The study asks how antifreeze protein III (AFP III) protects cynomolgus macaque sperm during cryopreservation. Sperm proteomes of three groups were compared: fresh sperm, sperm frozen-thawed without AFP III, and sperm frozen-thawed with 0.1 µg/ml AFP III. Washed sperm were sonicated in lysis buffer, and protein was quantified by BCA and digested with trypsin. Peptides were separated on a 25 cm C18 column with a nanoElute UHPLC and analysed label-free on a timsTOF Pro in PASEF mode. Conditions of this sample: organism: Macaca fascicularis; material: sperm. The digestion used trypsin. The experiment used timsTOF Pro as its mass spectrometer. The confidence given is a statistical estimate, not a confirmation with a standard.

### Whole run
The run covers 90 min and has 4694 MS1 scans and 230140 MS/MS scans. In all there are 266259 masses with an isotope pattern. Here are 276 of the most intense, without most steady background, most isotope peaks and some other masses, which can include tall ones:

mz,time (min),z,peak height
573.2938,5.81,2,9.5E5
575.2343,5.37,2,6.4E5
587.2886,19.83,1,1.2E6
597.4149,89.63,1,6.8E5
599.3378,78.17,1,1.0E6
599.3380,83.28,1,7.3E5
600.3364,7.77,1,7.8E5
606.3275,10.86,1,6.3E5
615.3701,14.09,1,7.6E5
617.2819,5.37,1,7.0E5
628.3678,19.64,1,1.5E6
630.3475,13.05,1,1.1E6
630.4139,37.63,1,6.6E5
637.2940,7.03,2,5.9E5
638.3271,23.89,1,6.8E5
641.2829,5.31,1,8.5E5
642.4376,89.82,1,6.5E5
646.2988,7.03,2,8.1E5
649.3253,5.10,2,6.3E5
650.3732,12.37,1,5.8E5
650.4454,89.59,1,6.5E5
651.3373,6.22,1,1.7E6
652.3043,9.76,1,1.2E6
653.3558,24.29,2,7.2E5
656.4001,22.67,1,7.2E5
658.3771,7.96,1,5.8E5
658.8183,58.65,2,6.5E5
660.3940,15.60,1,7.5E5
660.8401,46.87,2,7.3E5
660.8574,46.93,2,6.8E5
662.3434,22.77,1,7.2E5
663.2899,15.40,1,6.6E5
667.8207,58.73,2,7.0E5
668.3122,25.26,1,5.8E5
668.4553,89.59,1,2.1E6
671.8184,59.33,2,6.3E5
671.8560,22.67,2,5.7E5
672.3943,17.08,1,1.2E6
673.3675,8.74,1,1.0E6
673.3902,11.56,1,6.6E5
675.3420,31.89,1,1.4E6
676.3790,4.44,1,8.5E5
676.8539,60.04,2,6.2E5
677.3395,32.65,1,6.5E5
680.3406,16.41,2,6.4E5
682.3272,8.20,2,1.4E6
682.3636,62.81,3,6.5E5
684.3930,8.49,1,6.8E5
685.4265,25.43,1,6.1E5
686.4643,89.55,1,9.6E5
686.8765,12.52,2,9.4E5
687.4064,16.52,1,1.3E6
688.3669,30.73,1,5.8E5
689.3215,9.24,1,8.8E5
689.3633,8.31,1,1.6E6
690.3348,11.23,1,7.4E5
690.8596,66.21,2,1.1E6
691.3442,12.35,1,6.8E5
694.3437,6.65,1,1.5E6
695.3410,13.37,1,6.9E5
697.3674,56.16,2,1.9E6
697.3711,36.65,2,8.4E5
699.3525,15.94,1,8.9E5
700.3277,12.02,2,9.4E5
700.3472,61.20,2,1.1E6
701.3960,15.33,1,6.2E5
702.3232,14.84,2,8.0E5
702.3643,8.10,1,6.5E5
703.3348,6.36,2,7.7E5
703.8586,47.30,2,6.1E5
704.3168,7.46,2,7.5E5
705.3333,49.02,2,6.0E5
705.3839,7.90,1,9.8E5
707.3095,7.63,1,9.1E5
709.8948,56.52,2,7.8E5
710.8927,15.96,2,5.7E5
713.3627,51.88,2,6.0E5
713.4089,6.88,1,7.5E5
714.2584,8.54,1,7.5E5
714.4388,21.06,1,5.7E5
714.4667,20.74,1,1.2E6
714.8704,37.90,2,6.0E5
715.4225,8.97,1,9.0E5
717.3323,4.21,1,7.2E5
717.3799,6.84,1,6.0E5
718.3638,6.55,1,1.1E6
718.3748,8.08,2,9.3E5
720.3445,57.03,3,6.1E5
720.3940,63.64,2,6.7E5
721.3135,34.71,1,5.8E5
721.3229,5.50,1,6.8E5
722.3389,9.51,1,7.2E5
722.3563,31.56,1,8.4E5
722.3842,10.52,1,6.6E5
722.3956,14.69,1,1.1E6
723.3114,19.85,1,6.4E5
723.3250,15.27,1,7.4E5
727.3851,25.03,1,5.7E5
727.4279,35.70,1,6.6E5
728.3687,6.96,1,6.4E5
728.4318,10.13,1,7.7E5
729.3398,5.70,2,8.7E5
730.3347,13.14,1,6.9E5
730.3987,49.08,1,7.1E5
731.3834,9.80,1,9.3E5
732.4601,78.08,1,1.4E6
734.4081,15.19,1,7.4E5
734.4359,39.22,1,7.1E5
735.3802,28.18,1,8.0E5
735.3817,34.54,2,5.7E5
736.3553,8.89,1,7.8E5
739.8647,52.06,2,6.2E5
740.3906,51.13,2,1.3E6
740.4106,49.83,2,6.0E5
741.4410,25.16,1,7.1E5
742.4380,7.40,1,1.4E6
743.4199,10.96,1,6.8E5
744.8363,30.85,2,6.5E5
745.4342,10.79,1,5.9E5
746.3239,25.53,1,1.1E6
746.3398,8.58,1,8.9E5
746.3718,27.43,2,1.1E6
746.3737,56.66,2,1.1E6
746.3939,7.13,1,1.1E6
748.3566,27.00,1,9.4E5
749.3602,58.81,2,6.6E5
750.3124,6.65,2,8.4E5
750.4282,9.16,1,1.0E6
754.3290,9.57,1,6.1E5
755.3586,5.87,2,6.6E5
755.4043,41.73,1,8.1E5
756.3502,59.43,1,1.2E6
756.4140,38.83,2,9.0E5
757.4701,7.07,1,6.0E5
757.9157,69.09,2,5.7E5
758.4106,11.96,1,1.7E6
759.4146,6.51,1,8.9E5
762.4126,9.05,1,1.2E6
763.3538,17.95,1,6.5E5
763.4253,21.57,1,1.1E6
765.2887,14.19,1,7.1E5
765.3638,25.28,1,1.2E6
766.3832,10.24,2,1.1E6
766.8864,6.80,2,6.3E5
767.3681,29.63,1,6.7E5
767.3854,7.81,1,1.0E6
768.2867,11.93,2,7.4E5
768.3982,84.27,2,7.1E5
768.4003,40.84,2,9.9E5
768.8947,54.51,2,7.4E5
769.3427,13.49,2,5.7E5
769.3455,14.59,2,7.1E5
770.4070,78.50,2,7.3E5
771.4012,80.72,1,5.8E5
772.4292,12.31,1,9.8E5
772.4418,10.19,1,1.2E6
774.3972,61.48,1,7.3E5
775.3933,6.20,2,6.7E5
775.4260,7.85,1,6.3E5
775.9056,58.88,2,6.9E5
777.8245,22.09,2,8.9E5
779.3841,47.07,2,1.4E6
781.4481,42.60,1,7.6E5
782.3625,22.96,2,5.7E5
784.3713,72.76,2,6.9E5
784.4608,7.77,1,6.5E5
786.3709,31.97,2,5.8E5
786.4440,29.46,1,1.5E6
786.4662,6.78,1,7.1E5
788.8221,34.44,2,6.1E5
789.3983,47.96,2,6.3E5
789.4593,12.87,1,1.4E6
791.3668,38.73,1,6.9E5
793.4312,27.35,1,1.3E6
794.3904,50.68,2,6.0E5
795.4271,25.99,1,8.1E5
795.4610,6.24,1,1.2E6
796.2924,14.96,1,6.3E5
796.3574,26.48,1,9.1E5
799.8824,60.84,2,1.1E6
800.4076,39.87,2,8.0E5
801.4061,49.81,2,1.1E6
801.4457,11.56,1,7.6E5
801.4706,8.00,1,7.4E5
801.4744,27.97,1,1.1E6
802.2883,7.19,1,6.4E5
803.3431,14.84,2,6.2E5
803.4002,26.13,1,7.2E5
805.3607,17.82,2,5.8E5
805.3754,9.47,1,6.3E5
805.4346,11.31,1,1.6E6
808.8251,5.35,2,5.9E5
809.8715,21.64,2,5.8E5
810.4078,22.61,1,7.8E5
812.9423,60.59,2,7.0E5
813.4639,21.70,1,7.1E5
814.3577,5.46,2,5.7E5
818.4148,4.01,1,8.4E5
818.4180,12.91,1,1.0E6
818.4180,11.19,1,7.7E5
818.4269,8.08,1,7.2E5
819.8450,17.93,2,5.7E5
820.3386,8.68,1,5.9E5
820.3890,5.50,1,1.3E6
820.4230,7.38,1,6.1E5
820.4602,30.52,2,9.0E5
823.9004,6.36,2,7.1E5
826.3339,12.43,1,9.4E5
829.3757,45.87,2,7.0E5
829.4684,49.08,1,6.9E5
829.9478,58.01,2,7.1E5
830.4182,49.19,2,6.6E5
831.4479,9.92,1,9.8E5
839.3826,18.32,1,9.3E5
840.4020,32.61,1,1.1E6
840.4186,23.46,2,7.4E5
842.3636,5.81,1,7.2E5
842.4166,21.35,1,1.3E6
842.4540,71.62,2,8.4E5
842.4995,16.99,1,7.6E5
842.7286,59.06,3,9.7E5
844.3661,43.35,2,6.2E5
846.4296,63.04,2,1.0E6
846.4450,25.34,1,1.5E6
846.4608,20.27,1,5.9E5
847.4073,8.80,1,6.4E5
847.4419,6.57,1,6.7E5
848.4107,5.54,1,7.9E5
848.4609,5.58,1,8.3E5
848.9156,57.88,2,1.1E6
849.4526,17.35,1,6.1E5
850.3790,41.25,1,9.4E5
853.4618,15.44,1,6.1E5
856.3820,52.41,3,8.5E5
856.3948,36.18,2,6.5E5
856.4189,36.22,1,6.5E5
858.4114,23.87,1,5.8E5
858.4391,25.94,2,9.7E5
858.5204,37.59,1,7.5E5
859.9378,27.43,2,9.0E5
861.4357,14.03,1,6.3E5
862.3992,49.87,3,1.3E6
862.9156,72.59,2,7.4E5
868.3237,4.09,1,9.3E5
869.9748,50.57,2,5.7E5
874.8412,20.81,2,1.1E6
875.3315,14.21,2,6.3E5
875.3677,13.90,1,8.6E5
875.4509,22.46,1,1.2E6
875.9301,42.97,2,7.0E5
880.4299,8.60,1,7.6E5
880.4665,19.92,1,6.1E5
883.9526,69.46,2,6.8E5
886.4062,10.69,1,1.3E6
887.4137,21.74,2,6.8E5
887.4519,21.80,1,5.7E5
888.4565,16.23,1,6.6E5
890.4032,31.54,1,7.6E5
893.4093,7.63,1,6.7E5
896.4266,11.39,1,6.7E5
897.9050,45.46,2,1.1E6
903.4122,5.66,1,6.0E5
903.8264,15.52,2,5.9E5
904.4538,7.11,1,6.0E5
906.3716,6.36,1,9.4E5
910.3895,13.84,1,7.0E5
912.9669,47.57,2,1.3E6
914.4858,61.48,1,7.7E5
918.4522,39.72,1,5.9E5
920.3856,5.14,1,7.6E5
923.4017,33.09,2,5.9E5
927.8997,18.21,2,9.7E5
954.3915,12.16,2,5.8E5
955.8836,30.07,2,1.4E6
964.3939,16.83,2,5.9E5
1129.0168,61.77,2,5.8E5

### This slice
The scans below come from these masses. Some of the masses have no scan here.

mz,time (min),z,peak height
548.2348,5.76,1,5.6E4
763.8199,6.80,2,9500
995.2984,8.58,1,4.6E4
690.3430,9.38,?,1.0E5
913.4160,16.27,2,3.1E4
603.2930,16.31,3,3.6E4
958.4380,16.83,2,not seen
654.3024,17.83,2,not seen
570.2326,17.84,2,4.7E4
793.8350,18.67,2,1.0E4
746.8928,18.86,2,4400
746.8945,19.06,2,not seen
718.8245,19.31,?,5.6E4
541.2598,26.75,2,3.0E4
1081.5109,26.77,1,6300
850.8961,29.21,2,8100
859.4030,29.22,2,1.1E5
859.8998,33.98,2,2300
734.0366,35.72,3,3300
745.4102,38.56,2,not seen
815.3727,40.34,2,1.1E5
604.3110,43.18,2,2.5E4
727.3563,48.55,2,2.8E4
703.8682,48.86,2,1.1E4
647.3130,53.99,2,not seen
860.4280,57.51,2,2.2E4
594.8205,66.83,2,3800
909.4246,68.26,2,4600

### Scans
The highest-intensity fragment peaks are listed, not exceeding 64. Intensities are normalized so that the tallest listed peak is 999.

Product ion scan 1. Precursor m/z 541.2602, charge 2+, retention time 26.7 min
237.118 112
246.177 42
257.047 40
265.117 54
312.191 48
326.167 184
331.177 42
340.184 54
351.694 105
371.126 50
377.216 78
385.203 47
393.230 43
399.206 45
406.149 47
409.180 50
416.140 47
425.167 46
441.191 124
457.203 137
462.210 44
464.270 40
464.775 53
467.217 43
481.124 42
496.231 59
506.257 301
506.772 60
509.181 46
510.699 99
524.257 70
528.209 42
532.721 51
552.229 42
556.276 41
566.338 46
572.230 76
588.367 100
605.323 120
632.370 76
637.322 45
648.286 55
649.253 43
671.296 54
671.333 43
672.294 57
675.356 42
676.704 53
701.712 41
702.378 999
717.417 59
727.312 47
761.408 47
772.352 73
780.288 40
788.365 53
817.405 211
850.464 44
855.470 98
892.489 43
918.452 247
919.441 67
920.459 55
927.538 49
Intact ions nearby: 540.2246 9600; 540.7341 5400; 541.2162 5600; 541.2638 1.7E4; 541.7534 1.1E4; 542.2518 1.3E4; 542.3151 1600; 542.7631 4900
Annotated peaks:
ion	m/z
y2 +VK	246.18
y3 +M	377.22
y4 +E	506.26
y5 +V	605.32
y6 +P	702.38
y6^2	351.69
y7 +D	817.41
y8 +T	918.45
b2 +YT	265.12
a2	237.12
int. PVE	326.17
int. DPVE	441.19
int. PVEM	457.20
int. PVEMV	556.28
Candidate: YTDPVEMVK
Chance of being right: 99%

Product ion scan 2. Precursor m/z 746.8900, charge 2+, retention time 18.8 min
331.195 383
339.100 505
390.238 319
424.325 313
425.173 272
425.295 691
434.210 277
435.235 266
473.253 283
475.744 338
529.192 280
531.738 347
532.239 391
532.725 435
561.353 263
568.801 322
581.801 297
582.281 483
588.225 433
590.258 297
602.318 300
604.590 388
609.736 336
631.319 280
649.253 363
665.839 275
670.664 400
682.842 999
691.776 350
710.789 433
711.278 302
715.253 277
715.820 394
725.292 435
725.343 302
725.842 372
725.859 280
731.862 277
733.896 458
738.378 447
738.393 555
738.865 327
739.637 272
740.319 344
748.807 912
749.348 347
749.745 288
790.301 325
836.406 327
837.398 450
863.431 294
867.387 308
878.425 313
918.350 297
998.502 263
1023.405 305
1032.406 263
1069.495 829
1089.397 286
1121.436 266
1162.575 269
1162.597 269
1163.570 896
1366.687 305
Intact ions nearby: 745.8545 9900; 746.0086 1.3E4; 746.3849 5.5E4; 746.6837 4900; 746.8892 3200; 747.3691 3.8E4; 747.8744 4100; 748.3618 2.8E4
Annotated peaks:
ion	m/z
y3 +PSK	331.20
y9	1069.50
y12^2 +PVV	682.84
b5	561.35
b7 +C[Carbamidomethyl]D	836.41
b10 +INV	1162.60
b10^2	581.80
precursor-NH3^2	738.39
Candidate: KPVVHC[Carbamidomethyl]DINVPSK
Chance of being right: 30%

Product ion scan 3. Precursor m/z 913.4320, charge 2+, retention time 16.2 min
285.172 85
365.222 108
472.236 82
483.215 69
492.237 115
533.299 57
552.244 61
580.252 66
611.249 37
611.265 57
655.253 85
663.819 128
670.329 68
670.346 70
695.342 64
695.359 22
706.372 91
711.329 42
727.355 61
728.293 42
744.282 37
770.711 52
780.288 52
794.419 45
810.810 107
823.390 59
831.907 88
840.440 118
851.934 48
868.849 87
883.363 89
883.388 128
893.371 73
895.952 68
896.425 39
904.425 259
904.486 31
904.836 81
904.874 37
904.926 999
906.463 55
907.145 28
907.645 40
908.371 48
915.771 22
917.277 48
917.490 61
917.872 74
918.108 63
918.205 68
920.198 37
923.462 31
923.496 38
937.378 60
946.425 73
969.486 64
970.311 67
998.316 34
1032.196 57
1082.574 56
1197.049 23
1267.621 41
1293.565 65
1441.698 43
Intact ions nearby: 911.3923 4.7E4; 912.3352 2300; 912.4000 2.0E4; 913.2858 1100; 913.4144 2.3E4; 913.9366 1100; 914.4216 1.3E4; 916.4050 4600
Annotated peaks:
ion	m/z
y4	533.30
y5 +H	670.35
y7 +AV	840.44
y8 +E	969.49
y9 +L	1082.57
y11^2 +ED	663.82
b11	1293.57
b12^2 +K	711.33
b4-NH3	483.22
b5-H2O	611.27
precursor-H2O^2	904.43
precursor-NH3^2	904.93
Candidate: QEELEDLEAVHKEEK
Chance of being right: 50%

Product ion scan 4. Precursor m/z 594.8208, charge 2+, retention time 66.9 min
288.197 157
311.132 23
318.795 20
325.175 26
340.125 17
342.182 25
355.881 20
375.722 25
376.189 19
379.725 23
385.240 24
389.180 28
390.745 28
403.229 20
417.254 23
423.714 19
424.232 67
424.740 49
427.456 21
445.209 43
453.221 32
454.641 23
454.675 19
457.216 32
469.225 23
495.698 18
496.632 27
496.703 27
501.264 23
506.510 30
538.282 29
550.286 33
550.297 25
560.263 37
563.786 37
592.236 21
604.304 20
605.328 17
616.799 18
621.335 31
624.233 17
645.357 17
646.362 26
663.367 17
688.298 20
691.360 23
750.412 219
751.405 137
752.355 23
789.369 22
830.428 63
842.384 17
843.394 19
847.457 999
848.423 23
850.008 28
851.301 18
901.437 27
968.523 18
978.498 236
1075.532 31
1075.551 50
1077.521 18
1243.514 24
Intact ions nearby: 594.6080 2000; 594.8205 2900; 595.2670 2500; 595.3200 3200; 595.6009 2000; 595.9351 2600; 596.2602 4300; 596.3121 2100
Annotated peaks:
ion	m/z
y2 +IR	288.20
y3 +D	403.23
y4 +F	550.30
y5 +L	663.37
y6 +S	750.41
y7 +P	847.46
y7^2	424.23
y8 +M	978.50
y9 +P	1075.55
y9^2	538.28
b3 +LPM	342.18
b8	901.44
y5-H2O	645.36
y5-NH3	646.36
y7-NH3	830.43
b6-H2O	621.34
Candidate: LPMPSLFDIR
Chance of being right: 99%

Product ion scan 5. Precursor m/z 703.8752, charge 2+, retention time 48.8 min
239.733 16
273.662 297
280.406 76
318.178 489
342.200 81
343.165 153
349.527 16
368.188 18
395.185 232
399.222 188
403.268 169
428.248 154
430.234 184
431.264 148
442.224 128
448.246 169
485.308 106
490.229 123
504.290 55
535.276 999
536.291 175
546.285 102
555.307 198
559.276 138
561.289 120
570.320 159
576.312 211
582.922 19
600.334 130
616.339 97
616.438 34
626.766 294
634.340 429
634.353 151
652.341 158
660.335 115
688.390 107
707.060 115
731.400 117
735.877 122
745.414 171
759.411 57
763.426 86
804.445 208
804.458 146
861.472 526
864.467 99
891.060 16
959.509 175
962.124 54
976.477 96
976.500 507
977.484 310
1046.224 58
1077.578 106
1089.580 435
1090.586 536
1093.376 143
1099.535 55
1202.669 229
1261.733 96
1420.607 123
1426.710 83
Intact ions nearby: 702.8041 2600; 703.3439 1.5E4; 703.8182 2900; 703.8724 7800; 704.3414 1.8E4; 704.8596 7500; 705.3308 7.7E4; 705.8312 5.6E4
Annotated peaks:
ion	m/z
y4	448.25
y5 +S	535.28
y6 +V	634.35
y8 +VA	804.46
y9 +G	861.47
y10 +D	976.50
y11 +L	1089.58
y12 +I	1202.67
b3 +GFI	318.18
b4 +L	431.26
b5 +D	546.29
b10	959.51
y4-H2O	430.23
y6-H2O	616.34
y11-H2O^2	536.29
a4	403.27
int. ILD	342.20
int. ILDG	399.22
y11 iso1	1090.59
Candidate: GFILDGVAVSTTAR
Chance of being right: 99%

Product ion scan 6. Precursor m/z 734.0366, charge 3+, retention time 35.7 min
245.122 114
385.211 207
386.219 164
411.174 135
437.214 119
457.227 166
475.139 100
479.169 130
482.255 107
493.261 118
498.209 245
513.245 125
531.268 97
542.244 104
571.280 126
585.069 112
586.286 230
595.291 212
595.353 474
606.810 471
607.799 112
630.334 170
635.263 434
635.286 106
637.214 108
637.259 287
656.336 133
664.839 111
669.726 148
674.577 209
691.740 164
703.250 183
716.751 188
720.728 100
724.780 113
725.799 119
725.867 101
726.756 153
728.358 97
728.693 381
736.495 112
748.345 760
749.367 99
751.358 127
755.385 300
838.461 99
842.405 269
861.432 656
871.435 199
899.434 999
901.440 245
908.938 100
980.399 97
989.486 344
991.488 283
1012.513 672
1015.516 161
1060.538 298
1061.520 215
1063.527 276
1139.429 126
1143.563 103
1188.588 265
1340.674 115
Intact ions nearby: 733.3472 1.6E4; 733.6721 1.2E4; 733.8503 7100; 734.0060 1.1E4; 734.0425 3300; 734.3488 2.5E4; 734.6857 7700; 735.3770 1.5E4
Annotated peaks:
ion	m/z
y3 +C[Carbamidomethyl]YR	498.21
y4 +H	635.26
y5 +L	748.35
y6 +I	861.43
y7 +Q	989.49
y8 +A	1060.54
y9 +Q	1188.59
b3 +RVE	385.21
b5 +PI	595.35
b6 +C[Carbamidomethyl]	755.39
b7 +S	842.41
b8 +G	899.43
b9 +L	1012.51
y9-NH3^2	586.29
a8	871.44
precursor-NH3^3	728.36
int. LHC[Carbamidomethyl]	411.17
Candidate: RVEPIC[Carbamidomethyl]SGLQAQILHC[Carbamidomethyl]YR
Chance of being right: 99%

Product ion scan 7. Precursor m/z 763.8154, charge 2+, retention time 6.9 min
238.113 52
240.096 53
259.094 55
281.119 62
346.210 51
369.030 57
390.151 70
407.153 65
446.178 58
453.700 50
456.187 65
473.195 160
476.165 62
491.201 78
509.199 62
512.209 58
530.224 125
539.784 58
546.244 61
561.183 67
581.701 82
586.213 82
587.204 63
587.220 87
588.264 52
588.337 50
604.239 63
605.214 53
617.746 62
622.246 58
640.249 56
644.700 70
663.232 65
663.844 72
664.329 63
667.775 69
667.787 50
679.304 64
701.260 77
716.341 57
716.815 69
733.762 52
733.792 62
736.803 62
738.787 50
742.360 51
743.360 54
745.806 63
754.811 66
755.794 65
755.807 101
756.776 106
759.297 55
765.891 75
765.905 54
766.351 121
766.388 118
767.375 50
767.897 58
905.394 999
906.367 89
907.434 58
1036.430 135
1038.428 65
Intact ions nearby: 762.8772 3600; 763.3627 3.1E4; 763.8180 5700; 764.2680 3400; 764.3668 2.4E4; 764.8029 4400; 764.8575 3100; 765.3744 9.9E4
Annotated peaks:
ion	m/z
y6	679.30
y8 +PE	905.39
y9 +M	1036.43
b4	390.15
b5 +T	491.20
b6 +M	622.25
y11-NH3^2	617.75
y12-H2O^2	667.79
b5-H2O	473.20
b6-H2O	604.24
b6-NH3	605.21
precursor-H2O^2	754.81
Candidate: SSTNTMPESSC[Carbamidomethyl]TPK
Chance of being right: 60%

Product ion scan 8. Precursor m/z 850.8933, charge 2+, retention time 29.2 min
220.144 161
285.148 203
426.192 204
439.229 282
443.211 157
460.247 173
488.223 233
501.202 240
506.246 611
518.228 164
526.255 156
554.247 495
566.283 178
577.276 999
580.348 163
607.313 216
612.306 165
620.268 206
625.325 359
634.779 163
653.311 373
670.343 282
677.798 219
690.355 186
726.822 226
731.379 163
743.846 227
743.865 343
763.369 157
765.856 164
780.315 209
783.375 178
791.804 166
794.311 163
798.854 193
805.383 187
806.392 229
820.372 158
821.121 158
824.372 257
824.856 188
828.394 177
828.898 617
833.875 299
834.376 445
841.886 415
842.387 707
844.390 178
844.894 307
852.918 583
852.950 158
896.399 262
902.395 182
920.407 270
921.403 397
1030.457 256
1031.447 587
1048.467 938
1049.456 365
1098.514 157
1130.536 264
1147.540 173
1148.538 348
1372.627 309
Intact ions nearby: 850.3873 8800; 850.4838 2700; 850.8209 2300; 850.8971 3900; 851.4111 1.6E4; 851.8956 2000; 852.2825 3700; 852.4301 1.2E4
Annotated peaks:
ion	m/z
y4	506.25
y5 +A	577.28
y6 +L	690.36
y7 +D	805.38
y8 +D	920.41
y9 +Q	1048.47
y10 +V	1147.54
y12 +NQ[Ammonia-loss]	1372.63
b4	443.21
b5 +Q[Ammonia-loss]	554.25
b6 +V	653.31
b8 +QD	896.40
y4-H2O	488.22
y8-H2O	902.40
y9-H2O	1030.46
y9-NH3	1031.45
y12-H2O^2	677.80
y14-NH3^2	798.85
b4-NH3	426.19
b7-H2O	763.37
a5	526.26
a6	625.33
precursor-H2O^2	841.89
precursor-NH3^2	842.39
Candidate: SQLNQ[Ammonia-loss]VQDDLAETEK
Chance of being right: 35%
Alternative assignments: SQLN[Ammonia-loss]QVQDDLAETEK (prob. 30%); SQ[Ammonia-loss]LNQVQDDLAETEK (prob. 5%)

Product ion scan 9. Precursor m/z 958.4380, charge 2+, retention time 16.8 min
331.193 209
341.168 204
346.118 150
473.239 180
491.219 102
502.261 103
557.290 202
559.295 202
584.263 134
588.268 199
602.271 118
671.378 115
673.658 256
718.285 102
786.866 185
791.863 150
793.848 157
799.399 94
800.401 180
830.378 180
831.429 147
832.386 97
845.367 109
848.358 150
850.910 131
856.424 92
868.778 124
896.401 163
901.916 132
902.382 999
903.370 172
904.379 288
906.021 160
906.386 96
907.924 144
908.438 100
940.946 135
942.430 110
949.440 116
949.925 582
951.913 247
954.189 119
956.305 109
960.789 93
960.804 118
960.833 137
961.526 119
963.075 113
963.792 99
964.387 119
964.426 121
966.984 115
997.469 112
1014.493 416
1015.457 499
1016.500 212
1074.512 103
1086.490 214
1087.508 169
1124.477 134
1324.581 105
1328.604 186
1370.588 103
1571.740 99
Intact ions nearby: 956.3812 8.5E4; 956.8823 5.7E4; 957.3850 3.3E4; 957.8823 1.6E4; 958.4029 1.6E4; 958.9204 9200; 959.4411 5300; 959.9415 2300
Annotated peaks:
ion	m/z
y3 +PSK	331.19
y4 +C[Carbamidomethyl]	491.22
y5 +P	588.27
y7 +PC[Carbamidomethyl]	845.37
y8 +G	902.38
y9 +L	1015.46
y10 +A	1086.49
y14	1571.74
y15^2 +E	850.91
b4	473.24
b5 +E	602.27
b7 +DL	830.38
b9 +AL	1014.49
b12 +GPC[Carbamidomethyl]	1328.60
b5-H2O	584.26
b9-NH3	997.47
precursor-H2O^2	949.44
precursor-NH3^2	949.93
Candidate: NTEKEDLALGPC[Carbamidomethyl]PC[Carbamidomethyl]PSK
Chance of being right: 99%

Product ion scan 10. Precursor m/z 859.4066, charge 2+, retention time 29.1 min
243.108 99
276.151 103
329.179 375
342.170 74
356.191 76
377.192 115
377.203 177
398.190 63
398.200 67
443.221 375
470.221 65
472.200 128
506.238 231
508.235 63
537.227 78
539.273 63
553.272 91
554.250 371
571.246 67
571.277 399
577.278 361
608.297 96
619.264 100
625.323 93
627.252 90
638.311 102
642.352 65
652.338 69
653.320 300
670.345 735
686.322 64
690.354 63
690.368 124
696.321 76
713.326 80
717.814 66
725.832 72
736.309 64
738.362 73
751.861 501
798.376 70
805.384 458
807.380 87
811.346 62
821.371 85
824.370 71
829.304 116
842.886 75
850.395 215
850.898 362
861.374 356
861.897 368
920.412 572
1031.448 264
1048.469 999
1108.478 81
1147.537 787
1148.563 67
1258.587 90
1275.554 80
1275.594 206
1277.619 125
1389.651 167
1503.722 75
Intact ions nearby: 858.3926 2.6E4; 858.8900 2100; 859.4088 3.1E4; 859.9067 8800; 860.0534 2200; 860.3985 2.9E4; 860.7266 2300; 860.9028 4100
Annotated peaks:
ion	m/z
y2 +EK	276.15
y3 +T	377.20
y4 +E	506.24
y5 +A	577.28
y6 +L	690.37
y7 +D	805.38
y8 +D	920.41
y9 +Q	1048.47
y10 +V	1147.54
y11 +Q	1275.59
y12 +N	1389.65
y13^2 +L	751.86
b3 +SQL	329.18
b4 +N	443.22
b5 +Q	571.28
b6 +V	670.35
y9-NH3	1031.45
y12-H2O^2	686.32
y14-NH3^2	807.38
b5-H2O	553.27
b5-NH3	554.25
b6-H2O	652.34
b6-NH3	653.32
a6	642.35
precursor-H2O^2	850.40
precursor-NH3^2	850.90
int. NQ	243.11
int. QLN	356.19
int. QDDL	472.20
Candidate: SQLNQVQDDLAETEK
Chance of being right: 99%

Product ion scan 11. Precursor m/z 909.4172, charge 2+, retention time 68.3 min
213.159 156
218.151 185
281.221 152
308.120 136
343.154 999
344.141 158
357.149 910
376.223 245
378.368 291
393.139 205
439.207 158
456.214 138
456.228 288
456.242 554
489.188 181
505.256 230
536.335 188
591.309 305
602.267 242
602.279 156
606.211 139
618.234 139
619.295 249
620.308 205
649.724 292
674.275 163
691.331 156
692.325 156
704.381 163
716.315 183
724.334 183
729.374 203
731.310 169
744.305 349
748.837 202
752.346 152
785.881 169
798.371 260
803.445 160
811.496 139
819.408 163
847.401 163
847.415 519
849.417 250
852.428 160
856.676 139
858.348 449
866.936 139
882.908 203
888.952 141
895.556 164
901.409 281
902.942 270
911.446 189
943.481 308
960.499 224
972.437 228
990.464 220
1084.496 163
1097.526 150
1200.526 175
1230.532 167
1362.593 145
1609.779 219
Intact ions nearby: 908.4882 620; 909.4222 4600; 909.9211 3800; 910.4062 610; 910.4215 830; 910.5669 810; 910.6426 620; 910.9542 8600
Annotated peaks:
ion	m/z
y3 +HSN	357.15
y4 +V	456.21
y6 +C[Carbamidomethyl]Q	744.31
y7 +N	858.35
y11	1362.59
b3 +NDL	343.15
b4 +L	456.24
b7 +YDI	847.42
b8 +L	960.50
y13-H2O^2	785.88
b5-NH3	602.28
b6-H2O	716.32
b8-NH3	943.48
Candidate: NDLLYDILNC[Carbamidomethyl]QVHSN
Chance of being right: 99%

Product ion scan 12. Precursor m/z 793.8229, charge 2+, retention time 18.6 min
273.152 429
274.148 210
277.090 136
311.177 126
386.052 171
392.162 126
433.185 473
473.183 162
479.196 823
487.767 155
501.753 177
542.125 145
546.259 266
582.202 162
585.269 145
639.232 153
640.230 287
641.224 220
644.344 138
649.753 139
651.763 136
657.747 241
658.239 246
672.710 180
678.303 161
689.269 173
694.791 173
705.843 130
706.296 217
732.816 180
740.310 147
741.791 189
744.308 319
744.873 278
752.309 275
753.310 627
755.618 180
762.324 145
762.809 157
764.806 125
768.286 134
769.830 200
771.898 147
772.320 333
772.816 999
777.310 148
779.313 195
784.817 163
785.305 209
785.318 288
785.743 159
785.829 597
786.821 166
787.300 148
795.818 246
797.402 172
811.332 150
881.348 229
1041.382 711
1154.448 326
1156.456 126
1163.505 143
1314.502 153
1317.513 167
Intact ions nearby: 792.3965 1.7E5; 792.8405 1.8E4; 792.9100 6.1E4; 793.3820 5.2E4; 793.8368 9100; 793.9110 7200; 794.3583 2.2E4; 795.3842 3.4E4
Annotated peaks:
ion	m/z
y3 +C[Carbamidomethyl]GR	392.16
y4 +S	479.20
y5 +C[Carbamidomethyl]	639.23
y6 +L	752.31
y7 +E	881.35
y8 +C[Carbamidomethyl]	1041.38
y9 +I	1154.45
y10 +C[Carbamidomethyl]	1314.50
y10^2	657.75
b2 +TK[Carbamyl]	273.15
b3 +C[Carbamidomethyl]	433.19
b4 +I	546.26
b5 +C[Carbamidomethyl]	706.30
b5-NH3	689.27
a5	678.30
precursor-H2O^2	784.82
precursor-NH3^2	785.32
Candidate: TK[Carbamyl]C[Carbamidomethyl]IC[Carbamidomethyl]ELC[Carbamidomethyl]SC[Carbamidomethyl]GR
Chance of being right: 80%
Alternative assignments: [Carbamyl]-TKC[Carbamidomethyl]IC[Carbamidomethyl]ELC[Carbamidomethyl]SC[Carbamidomethyl]GR (prob. 10%)

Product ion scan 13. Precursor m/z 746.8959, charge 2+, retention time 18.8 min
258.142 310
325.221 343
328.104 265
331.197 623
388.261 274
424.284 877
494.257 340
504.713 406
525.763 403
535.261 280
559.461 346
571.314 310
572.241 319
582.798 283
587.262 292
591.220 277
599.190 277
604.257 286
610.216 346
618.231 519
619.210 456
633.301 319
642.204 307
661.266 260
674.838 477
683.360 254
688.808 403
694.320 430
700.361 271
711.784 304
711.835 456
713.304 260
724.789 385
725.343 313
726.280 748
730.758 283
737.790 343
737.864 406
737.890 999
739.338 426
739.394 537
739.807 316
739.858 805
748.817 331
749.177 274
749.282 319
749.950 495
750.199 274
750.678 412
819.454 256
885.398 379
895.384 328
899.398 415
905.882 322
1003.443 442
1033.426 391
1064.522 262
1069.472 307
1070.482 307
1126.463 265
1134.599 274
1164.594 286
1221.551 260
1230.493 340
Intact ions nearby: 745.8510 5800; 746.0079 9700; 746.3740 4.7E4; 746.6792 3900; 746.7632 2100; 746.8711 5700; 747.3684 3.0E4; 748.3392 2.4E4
Annotated peaks: none
Candidate: unassigned

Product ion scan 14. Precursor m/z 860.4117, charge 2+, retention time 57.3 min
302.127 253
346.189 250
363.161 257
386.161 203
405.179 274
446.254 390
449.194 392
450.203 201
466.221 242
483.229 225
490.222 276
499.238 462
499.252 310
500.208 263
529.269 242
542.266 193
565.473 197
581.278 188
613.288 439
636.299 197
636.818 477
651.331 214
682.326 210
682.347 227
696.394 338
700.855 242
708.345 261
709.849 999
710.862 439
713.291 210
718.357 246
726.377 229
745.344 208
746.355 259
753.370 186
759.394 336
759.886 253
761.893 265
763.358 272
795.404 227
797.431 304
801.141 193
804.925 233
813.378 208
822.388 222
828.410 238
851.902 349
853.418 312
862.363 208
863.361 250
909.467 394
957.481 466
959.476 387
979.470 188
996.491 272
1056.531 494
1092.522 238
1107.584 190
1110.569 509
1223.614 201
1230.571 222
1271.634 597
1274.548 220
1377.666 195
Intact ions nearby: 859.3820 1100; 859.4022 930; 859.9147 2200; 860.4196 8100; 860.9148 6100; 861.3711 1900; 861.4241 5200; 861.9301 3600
Annotated peaks:
ion	m/z
y4	446.25
y6 +HL	696.39
y7 +T	797.43
y8 +C[Carbamidomethyl]	957.48
y9 +V	1056.53
y11 +SQ	1271.63
y12^2 +F	709.85
y13^2 +V	759.39
b3 +DSV	302.13
b4 +F	449.19
b7 +SQV	763.36
b11	1274.55
y12-H2O^2	700.86
b7-H2O	745.34
precursor-NH3^2	851.90
int. FSQ	363.16
Candidate: DSVFSQVC[Carbamidomethyl]THLDALK
Chance of being right: 99%

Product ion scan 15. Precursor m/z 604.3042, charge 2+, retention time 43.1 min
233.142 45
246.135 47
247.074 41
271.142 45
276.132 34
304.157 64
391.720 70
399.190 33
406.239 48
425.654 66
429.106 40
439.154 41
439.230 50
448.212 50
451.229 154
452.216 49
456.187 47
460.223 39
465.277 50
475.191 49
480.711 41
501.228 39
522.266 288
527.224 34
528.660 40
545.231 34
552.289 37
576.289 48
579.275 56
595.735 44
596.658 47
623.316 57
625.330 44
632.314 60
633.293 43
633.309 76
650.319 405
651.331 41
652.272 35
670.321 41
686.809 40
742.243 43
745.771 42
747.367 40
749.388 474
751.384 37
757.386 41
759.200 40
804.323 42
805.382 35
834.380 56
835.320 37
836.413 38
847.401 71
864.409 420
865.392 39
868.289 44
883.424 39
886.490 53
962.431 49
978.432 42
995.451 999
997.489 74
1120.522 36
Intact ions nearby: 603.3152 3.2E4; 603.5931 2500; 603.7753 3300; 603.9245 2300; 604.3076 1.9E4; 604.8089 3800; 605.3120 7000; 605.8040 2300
Annotated peaks:
ion	m/z
y2 +ER	304.16
y3 +F	451.23
y4 +A	522.27
y5 +Q	650.32
y6 +V	749.39
y7 +D	864.41
y8 +M	995.45
b7	757.39
y5-H2O	632.31
y5-NH3	633.29
y7-NH3	847.40
y8-NH3	978.43
int. MD	247.07
Candidate: LVMDVQAFER
Chance of being right: 99%

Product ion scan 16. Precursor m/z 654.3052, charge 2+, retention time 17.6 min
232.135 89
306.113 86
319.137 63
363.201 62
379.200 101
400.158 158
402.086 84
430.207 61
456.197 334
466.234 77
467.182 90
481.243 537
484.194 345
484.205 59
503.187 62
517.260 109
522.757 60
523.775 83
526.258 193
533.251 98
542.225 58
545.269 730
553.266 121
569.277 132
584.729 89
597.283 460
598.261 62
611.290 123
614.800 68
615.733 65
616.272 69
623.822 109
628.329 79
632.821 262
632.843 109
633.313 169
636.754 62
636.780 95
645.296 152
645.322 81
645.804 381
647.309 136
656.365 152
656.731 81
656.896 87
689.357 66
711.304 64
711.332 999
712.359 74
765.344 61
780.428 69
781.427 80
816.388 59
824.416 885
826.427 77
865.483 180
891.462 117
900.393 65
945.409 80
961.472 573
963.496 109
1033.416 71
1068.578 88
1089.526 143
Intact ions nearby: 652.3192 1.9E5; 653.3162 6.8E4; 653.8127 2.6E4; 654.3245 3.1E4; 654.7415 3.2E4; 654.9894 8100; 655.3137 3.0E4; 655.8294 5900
Annotated peaks:
ion	m/z
y3 +STR	363.20
y4 +Y	526.26
y7 +LNA	824.42
y8 +H	961.47
y8^2	481.24
y10 +GA	1089.53
y10^2	545.27
b5	484.19
b6 +L	597.28
b7 +N	711.33
b9 +AY	945.41
b8-NH3	765.34
a5	456.20
precursor-H2O^2	645.30
precursor-NH3^2	645.80
Candidate: SMGAHLNAYSTR
Chance of being right: 99%

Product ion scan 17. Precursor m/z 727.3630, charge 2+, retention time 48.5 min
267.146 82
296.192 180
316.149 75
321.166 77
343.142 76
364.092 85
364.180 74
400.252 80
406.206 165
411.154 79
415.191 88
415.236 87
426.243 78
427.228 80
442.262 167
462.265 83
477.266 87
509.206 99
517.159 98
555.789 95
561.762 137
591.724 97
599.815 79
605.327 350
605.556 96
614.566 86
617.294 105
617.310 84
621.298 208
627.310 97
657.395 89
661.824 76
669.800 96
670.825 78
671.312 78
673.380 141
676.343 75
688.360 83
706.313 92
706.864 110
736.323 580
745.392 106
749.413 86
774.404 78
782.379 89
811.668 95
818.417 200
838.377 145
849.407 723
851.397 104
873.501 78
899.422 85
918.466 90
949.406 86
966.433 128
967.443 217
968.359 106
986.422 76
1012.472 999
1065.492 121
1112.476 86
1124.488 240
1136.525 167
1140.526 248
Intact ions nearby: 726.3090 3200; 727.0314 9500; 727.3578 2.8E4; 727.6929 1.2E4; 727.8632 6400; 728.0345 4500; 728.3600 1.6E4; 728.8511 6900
Annotated peaks:
ion	m/z
y5	621.30
y6 +D	736.32
y7 +L	849.41
y8 +Y	1012.47
y9 +Q	1140.53
y10^2 +L	627.31
y11^2 +S	670.83
b4	442.26
b5 +Y	605.33
y9-H2O^2	561.76
y11-H2O^2	661.82
b3-H2O	296.19
int. DLS	316.15
Candidate: LSLQYLDLSC[Carbamidomethyl]NK
Chance of being right: 99%

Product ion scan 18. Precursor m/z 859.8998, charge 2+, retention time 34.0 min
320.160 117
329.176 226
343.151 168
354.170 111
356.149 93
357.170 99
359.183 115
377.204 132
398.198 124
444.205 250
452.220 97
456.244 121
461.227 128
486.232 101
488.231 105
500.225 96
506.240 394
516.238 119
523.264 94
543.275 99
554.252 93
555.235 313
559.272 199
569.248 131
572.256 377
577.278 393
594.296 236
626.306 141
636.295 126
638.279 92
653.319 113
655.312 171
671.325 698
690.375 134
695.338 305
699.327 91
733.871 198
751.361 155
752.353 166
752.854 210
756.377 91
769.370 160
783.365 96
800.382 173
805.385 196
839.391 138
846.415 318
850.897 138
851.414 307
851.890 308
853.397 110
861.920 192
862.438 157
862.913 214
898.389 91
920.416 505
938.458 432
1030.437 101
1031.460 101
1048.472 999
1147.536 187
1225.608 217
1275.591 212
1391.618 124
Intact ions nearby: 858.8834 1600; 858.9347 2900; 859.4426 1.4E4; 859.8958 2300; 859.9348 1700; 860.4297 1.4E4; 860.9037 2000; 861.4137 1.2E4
Compared with scan 10, this peptide measures about 0.99 Da heavier. The peaks in common include that scan's y3, y4, y5, y7, y8, y9, y10 and y11. Shifted by that mass, divided by the ion's charge: that scan's b4 to 444.21, b5 to 572.26, b6 to 671.33, y13^2 to 752.35.
Annotated peaks:
ion	m/z
y3 +TEK	377.20
y4 +E	506.24
y5 +A	577.28
y7 +DL	805.39
y8 +D	920.42
y9 +Q	1048.47
y10 +V	1147.54
y11 +Q	1275.59
y13^2 +LN[Deamidated]	752.35
b3 +SQL	329.18
b4 +N[Deamidated]	444.21
b5 +Q	572.26
b6 +V	671.33
y3-H2O	359.18
y4-H2O	488.23
y5-H2O	559.27
b5-H2O	554.25
b5-NH3	555.24
b6-H2O	653.32
precursor-H2O^2	850.90
int. QLN[Deamidated]	357.17
int. LN[Deamidated]QV	456.24
y13^2 iso1	752.85
Candidate: SQLN[Deamidated]QVQDDLAETEK
Chance of being right: 90%
Alternative assignments: SQ[Deamidated]LNQVQDDLAETEK (prob. 5%)

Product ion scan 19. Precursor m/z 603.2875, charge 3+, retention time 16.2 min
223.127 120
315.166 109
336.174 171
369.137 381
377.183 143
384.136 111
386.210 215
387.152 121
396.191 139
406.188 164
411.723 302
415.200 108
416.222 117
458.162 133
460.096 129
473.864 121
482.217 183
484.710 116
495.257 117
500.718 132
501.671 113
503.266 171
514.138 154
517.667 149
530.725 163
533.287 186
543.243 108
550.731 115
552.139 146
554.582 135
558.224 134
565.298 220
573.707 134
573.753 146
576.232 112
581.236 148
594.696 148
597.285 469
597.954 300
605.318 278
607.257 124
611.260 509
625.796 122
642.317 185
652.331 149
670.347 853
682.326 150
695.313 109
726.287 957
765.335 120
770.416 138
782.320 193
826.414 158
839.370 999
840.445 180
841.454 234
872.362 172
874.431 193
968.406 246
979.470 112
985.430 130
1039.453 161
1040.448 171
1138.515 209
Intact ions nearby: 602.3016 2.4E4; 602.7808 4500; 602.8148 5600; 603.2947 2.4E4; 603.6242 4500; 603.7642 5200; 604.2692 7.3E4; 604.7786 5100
Annotated peaks:
ion	m/z
y4	533.29
y5 +H	670.35
y7 +AV	840.45
b3 +QEE	387.15
b8	968.41
b9 +A	1039.45
b10 +V	1138.52
y5-H2O	652.33
y7-H2O^2	411.72
b3-H2O	369.14
b4-H2O	482.22
b5-H2O	611.26
b6-H2O	726.29
b7-H2O	839.37
precursor-H2O^3	597.29
b9 iso1	1040.45
Candidate: QEELEDLE[Dehydrated]AVHKEEK
Chance of being right: 35%
Alternative assignments: QEELED[Dehydrated]LEAVHKEEK (prob. 20%); QEELE[Dehydrated]DLEAVHKEEK (prob. 15%); QE[Dehydrated]ELEDLEAVHKEEK (prob. 10%)

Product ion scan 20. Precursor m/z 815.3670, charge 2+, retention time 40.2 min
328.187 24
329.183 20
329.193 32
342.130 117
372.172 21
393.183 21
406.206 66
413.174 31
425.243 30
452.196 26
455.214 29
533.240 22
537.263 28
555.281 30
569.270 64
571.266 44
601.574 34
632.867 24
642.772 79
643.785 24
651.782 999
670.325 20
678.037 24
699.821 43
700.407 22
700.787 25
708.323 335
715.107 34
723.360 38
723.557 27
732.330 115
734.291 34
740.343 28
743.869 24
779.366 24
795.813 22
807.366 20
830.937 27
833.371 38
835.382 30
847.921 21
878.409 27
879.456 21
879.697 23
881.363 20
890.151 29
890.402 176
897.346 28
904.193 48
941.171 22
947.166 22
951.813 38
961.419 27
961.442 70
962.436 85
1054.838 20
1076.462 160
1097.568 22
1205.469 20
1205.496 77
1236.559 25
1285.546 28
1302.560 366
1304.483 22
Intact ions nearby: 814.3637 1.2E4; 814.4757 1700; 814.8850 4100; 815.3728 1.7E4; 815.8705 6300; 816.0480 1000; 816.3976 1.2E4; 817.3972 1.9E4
Annotated peaks:
ion	m/z
y3 +C[Carbamidomethyl]VK	406.21
y4 +Y	569.27
y5 +Y	732.33
y6 +T	833.37
y7 +G	890.40
y8 +A	961.44
y9 +D	1076.46
y10 +E	1205.50
y11 +P	1302.56
y11^2	651.78
y12^2 +L	708.32
b3 +DVL	328.19
b4 +P	425.24
b7 +EDA	740.34
y11-NH3	1285.55
y11-H2O^2	642.77
y12-NH3^2	699.82
b8-H2O	779.37
int. PED	342.13
Candidate: DVLPEDAGTYYC[Carbamidomethyl]VK
Chance of being right: 99%

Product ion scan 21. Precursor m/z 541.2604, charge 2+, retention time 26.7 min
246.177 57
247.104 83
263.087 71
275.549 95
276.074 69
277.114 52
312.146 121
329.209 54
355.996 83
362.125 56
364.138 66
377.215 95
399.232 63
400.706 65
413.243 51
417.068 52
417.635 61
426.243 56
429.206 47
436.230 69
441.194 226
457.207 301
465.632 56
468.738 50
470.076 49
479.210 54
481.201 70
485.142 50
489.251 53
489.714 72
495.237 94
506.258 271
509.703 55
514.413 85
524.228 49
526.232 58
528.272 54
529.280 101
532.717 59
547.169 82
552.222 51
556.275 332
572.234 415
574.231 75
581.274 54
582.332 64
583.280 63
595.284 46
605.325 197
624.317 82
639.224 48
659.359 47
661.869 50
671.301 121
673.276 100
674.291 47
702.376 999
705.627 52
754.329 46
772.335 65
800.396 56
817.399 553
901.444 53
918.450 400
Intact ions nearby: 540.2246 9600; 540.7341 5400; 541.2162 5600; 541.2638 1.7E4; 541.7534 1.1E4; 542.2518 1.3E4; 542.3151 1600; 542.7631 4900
The same precursor as scan 1 and at about the same time. Shared peaks include scan 1's y2, y3, y4, y5, y6, y7 and y8.
Annotated peaks:
ion	m/z
y2 +VK	246.18
y3 +M	377.22
y4 +E	506.26
y5 +V	605.33
y6 +P	702.38
y7 +D	817.40
y8 +T	918.45
b2-H2O	247.10
b3-H2O	362.13
int. DPVE	441.19
int. PVEM	457.21
int. PVEMV	556.28
Candidate: YTDPVEMVK
Chance of being right: 99%

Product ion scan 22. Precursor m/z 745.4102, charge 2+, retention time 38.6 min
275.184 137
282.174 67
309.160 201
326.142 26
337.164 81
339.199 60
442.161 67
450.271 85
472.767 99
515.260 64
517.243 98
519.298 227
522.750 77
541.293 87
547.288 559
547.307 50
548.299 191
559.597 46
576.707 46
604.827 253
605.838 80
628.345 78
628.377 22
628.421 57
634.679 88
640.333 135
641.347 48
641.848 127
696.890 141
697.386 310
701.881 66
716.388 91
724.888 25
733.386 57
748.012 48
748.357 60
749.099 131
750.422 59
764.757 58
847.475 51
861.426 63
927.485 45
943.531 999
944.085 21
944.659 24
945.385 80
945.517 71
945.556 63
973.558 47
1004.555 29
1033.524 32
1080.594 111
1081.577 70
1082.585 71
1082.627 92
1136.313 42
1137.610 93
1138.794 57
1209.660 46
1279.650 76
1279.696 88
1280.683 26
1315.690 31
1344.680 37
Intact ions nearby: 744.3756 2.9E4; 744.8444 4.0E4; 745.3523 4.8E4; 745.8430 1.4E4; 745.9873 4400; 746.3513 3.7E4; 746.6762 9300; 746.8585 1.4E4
Annotated peaks:
ion	m/z
y5	628.42
y8 +PSM	943.53
y9 +H	1080.59
y10 +G	1137.61
y11^2 +A	604.83
y12 +A	1279.70
y13^2 +I	696.89
b6	547.31
a6	519.30
Candidate: PIAAGHPSMNLLLR
Chance of being right: 99%

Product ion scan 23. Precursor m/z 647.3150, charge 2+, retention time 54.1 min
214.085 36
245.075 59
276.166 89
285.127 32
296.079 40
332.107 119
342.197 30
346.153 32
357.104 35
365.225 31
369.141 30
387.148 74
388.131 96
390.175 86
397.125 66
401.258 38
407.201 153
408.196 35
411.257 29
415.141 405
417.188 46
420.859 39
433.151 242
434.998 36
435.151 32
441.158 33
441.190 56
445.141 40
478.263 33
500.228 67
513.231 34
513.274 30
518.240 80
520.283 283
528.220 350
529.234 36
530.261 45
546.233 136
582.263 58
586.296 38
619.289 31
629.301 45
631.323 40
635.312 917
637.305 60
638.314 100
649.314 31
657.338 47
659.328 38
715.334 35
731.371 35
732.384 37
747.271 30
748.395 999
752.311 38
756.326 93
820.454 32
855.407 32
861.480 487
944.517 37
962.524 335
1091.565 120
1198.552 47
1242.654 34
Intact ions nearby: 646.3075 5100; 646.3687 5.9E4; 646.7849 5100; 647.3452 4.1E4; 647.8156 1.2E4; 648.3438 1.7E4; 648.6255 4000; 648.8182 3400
Annotated peaks:
ion	m/z
y2 +TR	276.17
y3 +M	407.20
y4 +I	520.28
y5 +D	635.31
y6 +I	748.40
y7 +L	861.48
y8 +T	962.52
y9 +E	1091.57
b3 +SDE	332.11
b4 +T	433.15
b5 +L	546.23
b6 +I	659.33
y3-NH3	390.18
y6-NH3	731.37
y8-H2O	944.52
b4-H2O	415.14
b5-H2O	528.22
b7-H2O	756.33
a5	518.24
a6	631.32
precursor-H2O^2	638.31
int. DE	245.08
int. LID	342.20
Candidate: SDETLIDIMTR
Chance of being right: 99%

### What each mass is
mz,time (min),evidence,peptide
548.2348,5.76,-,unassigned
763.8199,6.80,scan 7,SSTNTMPESSC[Carbamidomethyl]TPK (uncertain)
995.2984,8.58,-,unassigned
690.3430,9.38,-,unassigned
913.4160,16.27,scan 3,QEELEDLEAVHKEEK (uncertain)
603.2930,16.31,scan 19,QEELEDLE[Dehydrated]AVHKEEK (only a guess)
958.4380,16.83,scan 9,NTEKEDLALGPC[Carbamidomethyl]PC[Carbamidomethyl]PSK
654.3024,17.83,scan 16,SMGAHLNAYSTR
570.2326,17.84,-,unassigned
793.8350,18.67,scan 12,TK[Carbamyl]C[Carbamidomethyl]IC[Carbamidomethyl]ELC[Carbamidomethyl]SC[Carbamidomethyl]GR (site uncertain)
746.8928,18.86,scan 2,KPVVHC[Carbamidomethyl]DINVPSK (only a guess)
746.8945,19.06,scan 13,unassigned
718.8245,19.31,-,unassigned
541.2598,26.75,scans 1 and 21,YTDPVEMVK
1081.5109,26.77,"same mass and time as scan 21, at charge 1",YTDPVEMVK
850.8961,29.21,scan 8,SQLNQ[Ammonia-loss]VQDDLAETEK (only a guess)
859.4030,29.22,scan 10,SQLNQVQDDLAETEK
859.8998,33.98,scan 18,SQLN[Deamidated]QVQDDLAETEK (site uncertain)
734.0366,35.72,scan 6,RVEPIC[Carbamidomethyl]SGLQAQILHC[Carbamidomethyl]YR
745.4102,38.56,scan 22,PIAAGHPSMNLLLR
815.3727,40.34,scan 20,DVLPEDAGTYYC[Carbamidomethyl]VK
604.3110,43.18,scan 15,LVMDVQAFER
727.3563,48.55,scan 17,LSLQYLDLSC[Carbamidomethyl]NK
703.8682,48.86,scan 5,GFILDGVAVSTTAR
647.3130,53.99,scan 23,SDETLIDIMTR
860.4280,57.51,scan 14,DSVFSQVC[Carbamidomethyl]THLDALK
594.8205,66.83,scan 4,LPMPSLFDIR
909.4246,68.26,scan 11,NDLLYDILNC[Carbamidomethyl]QVHSN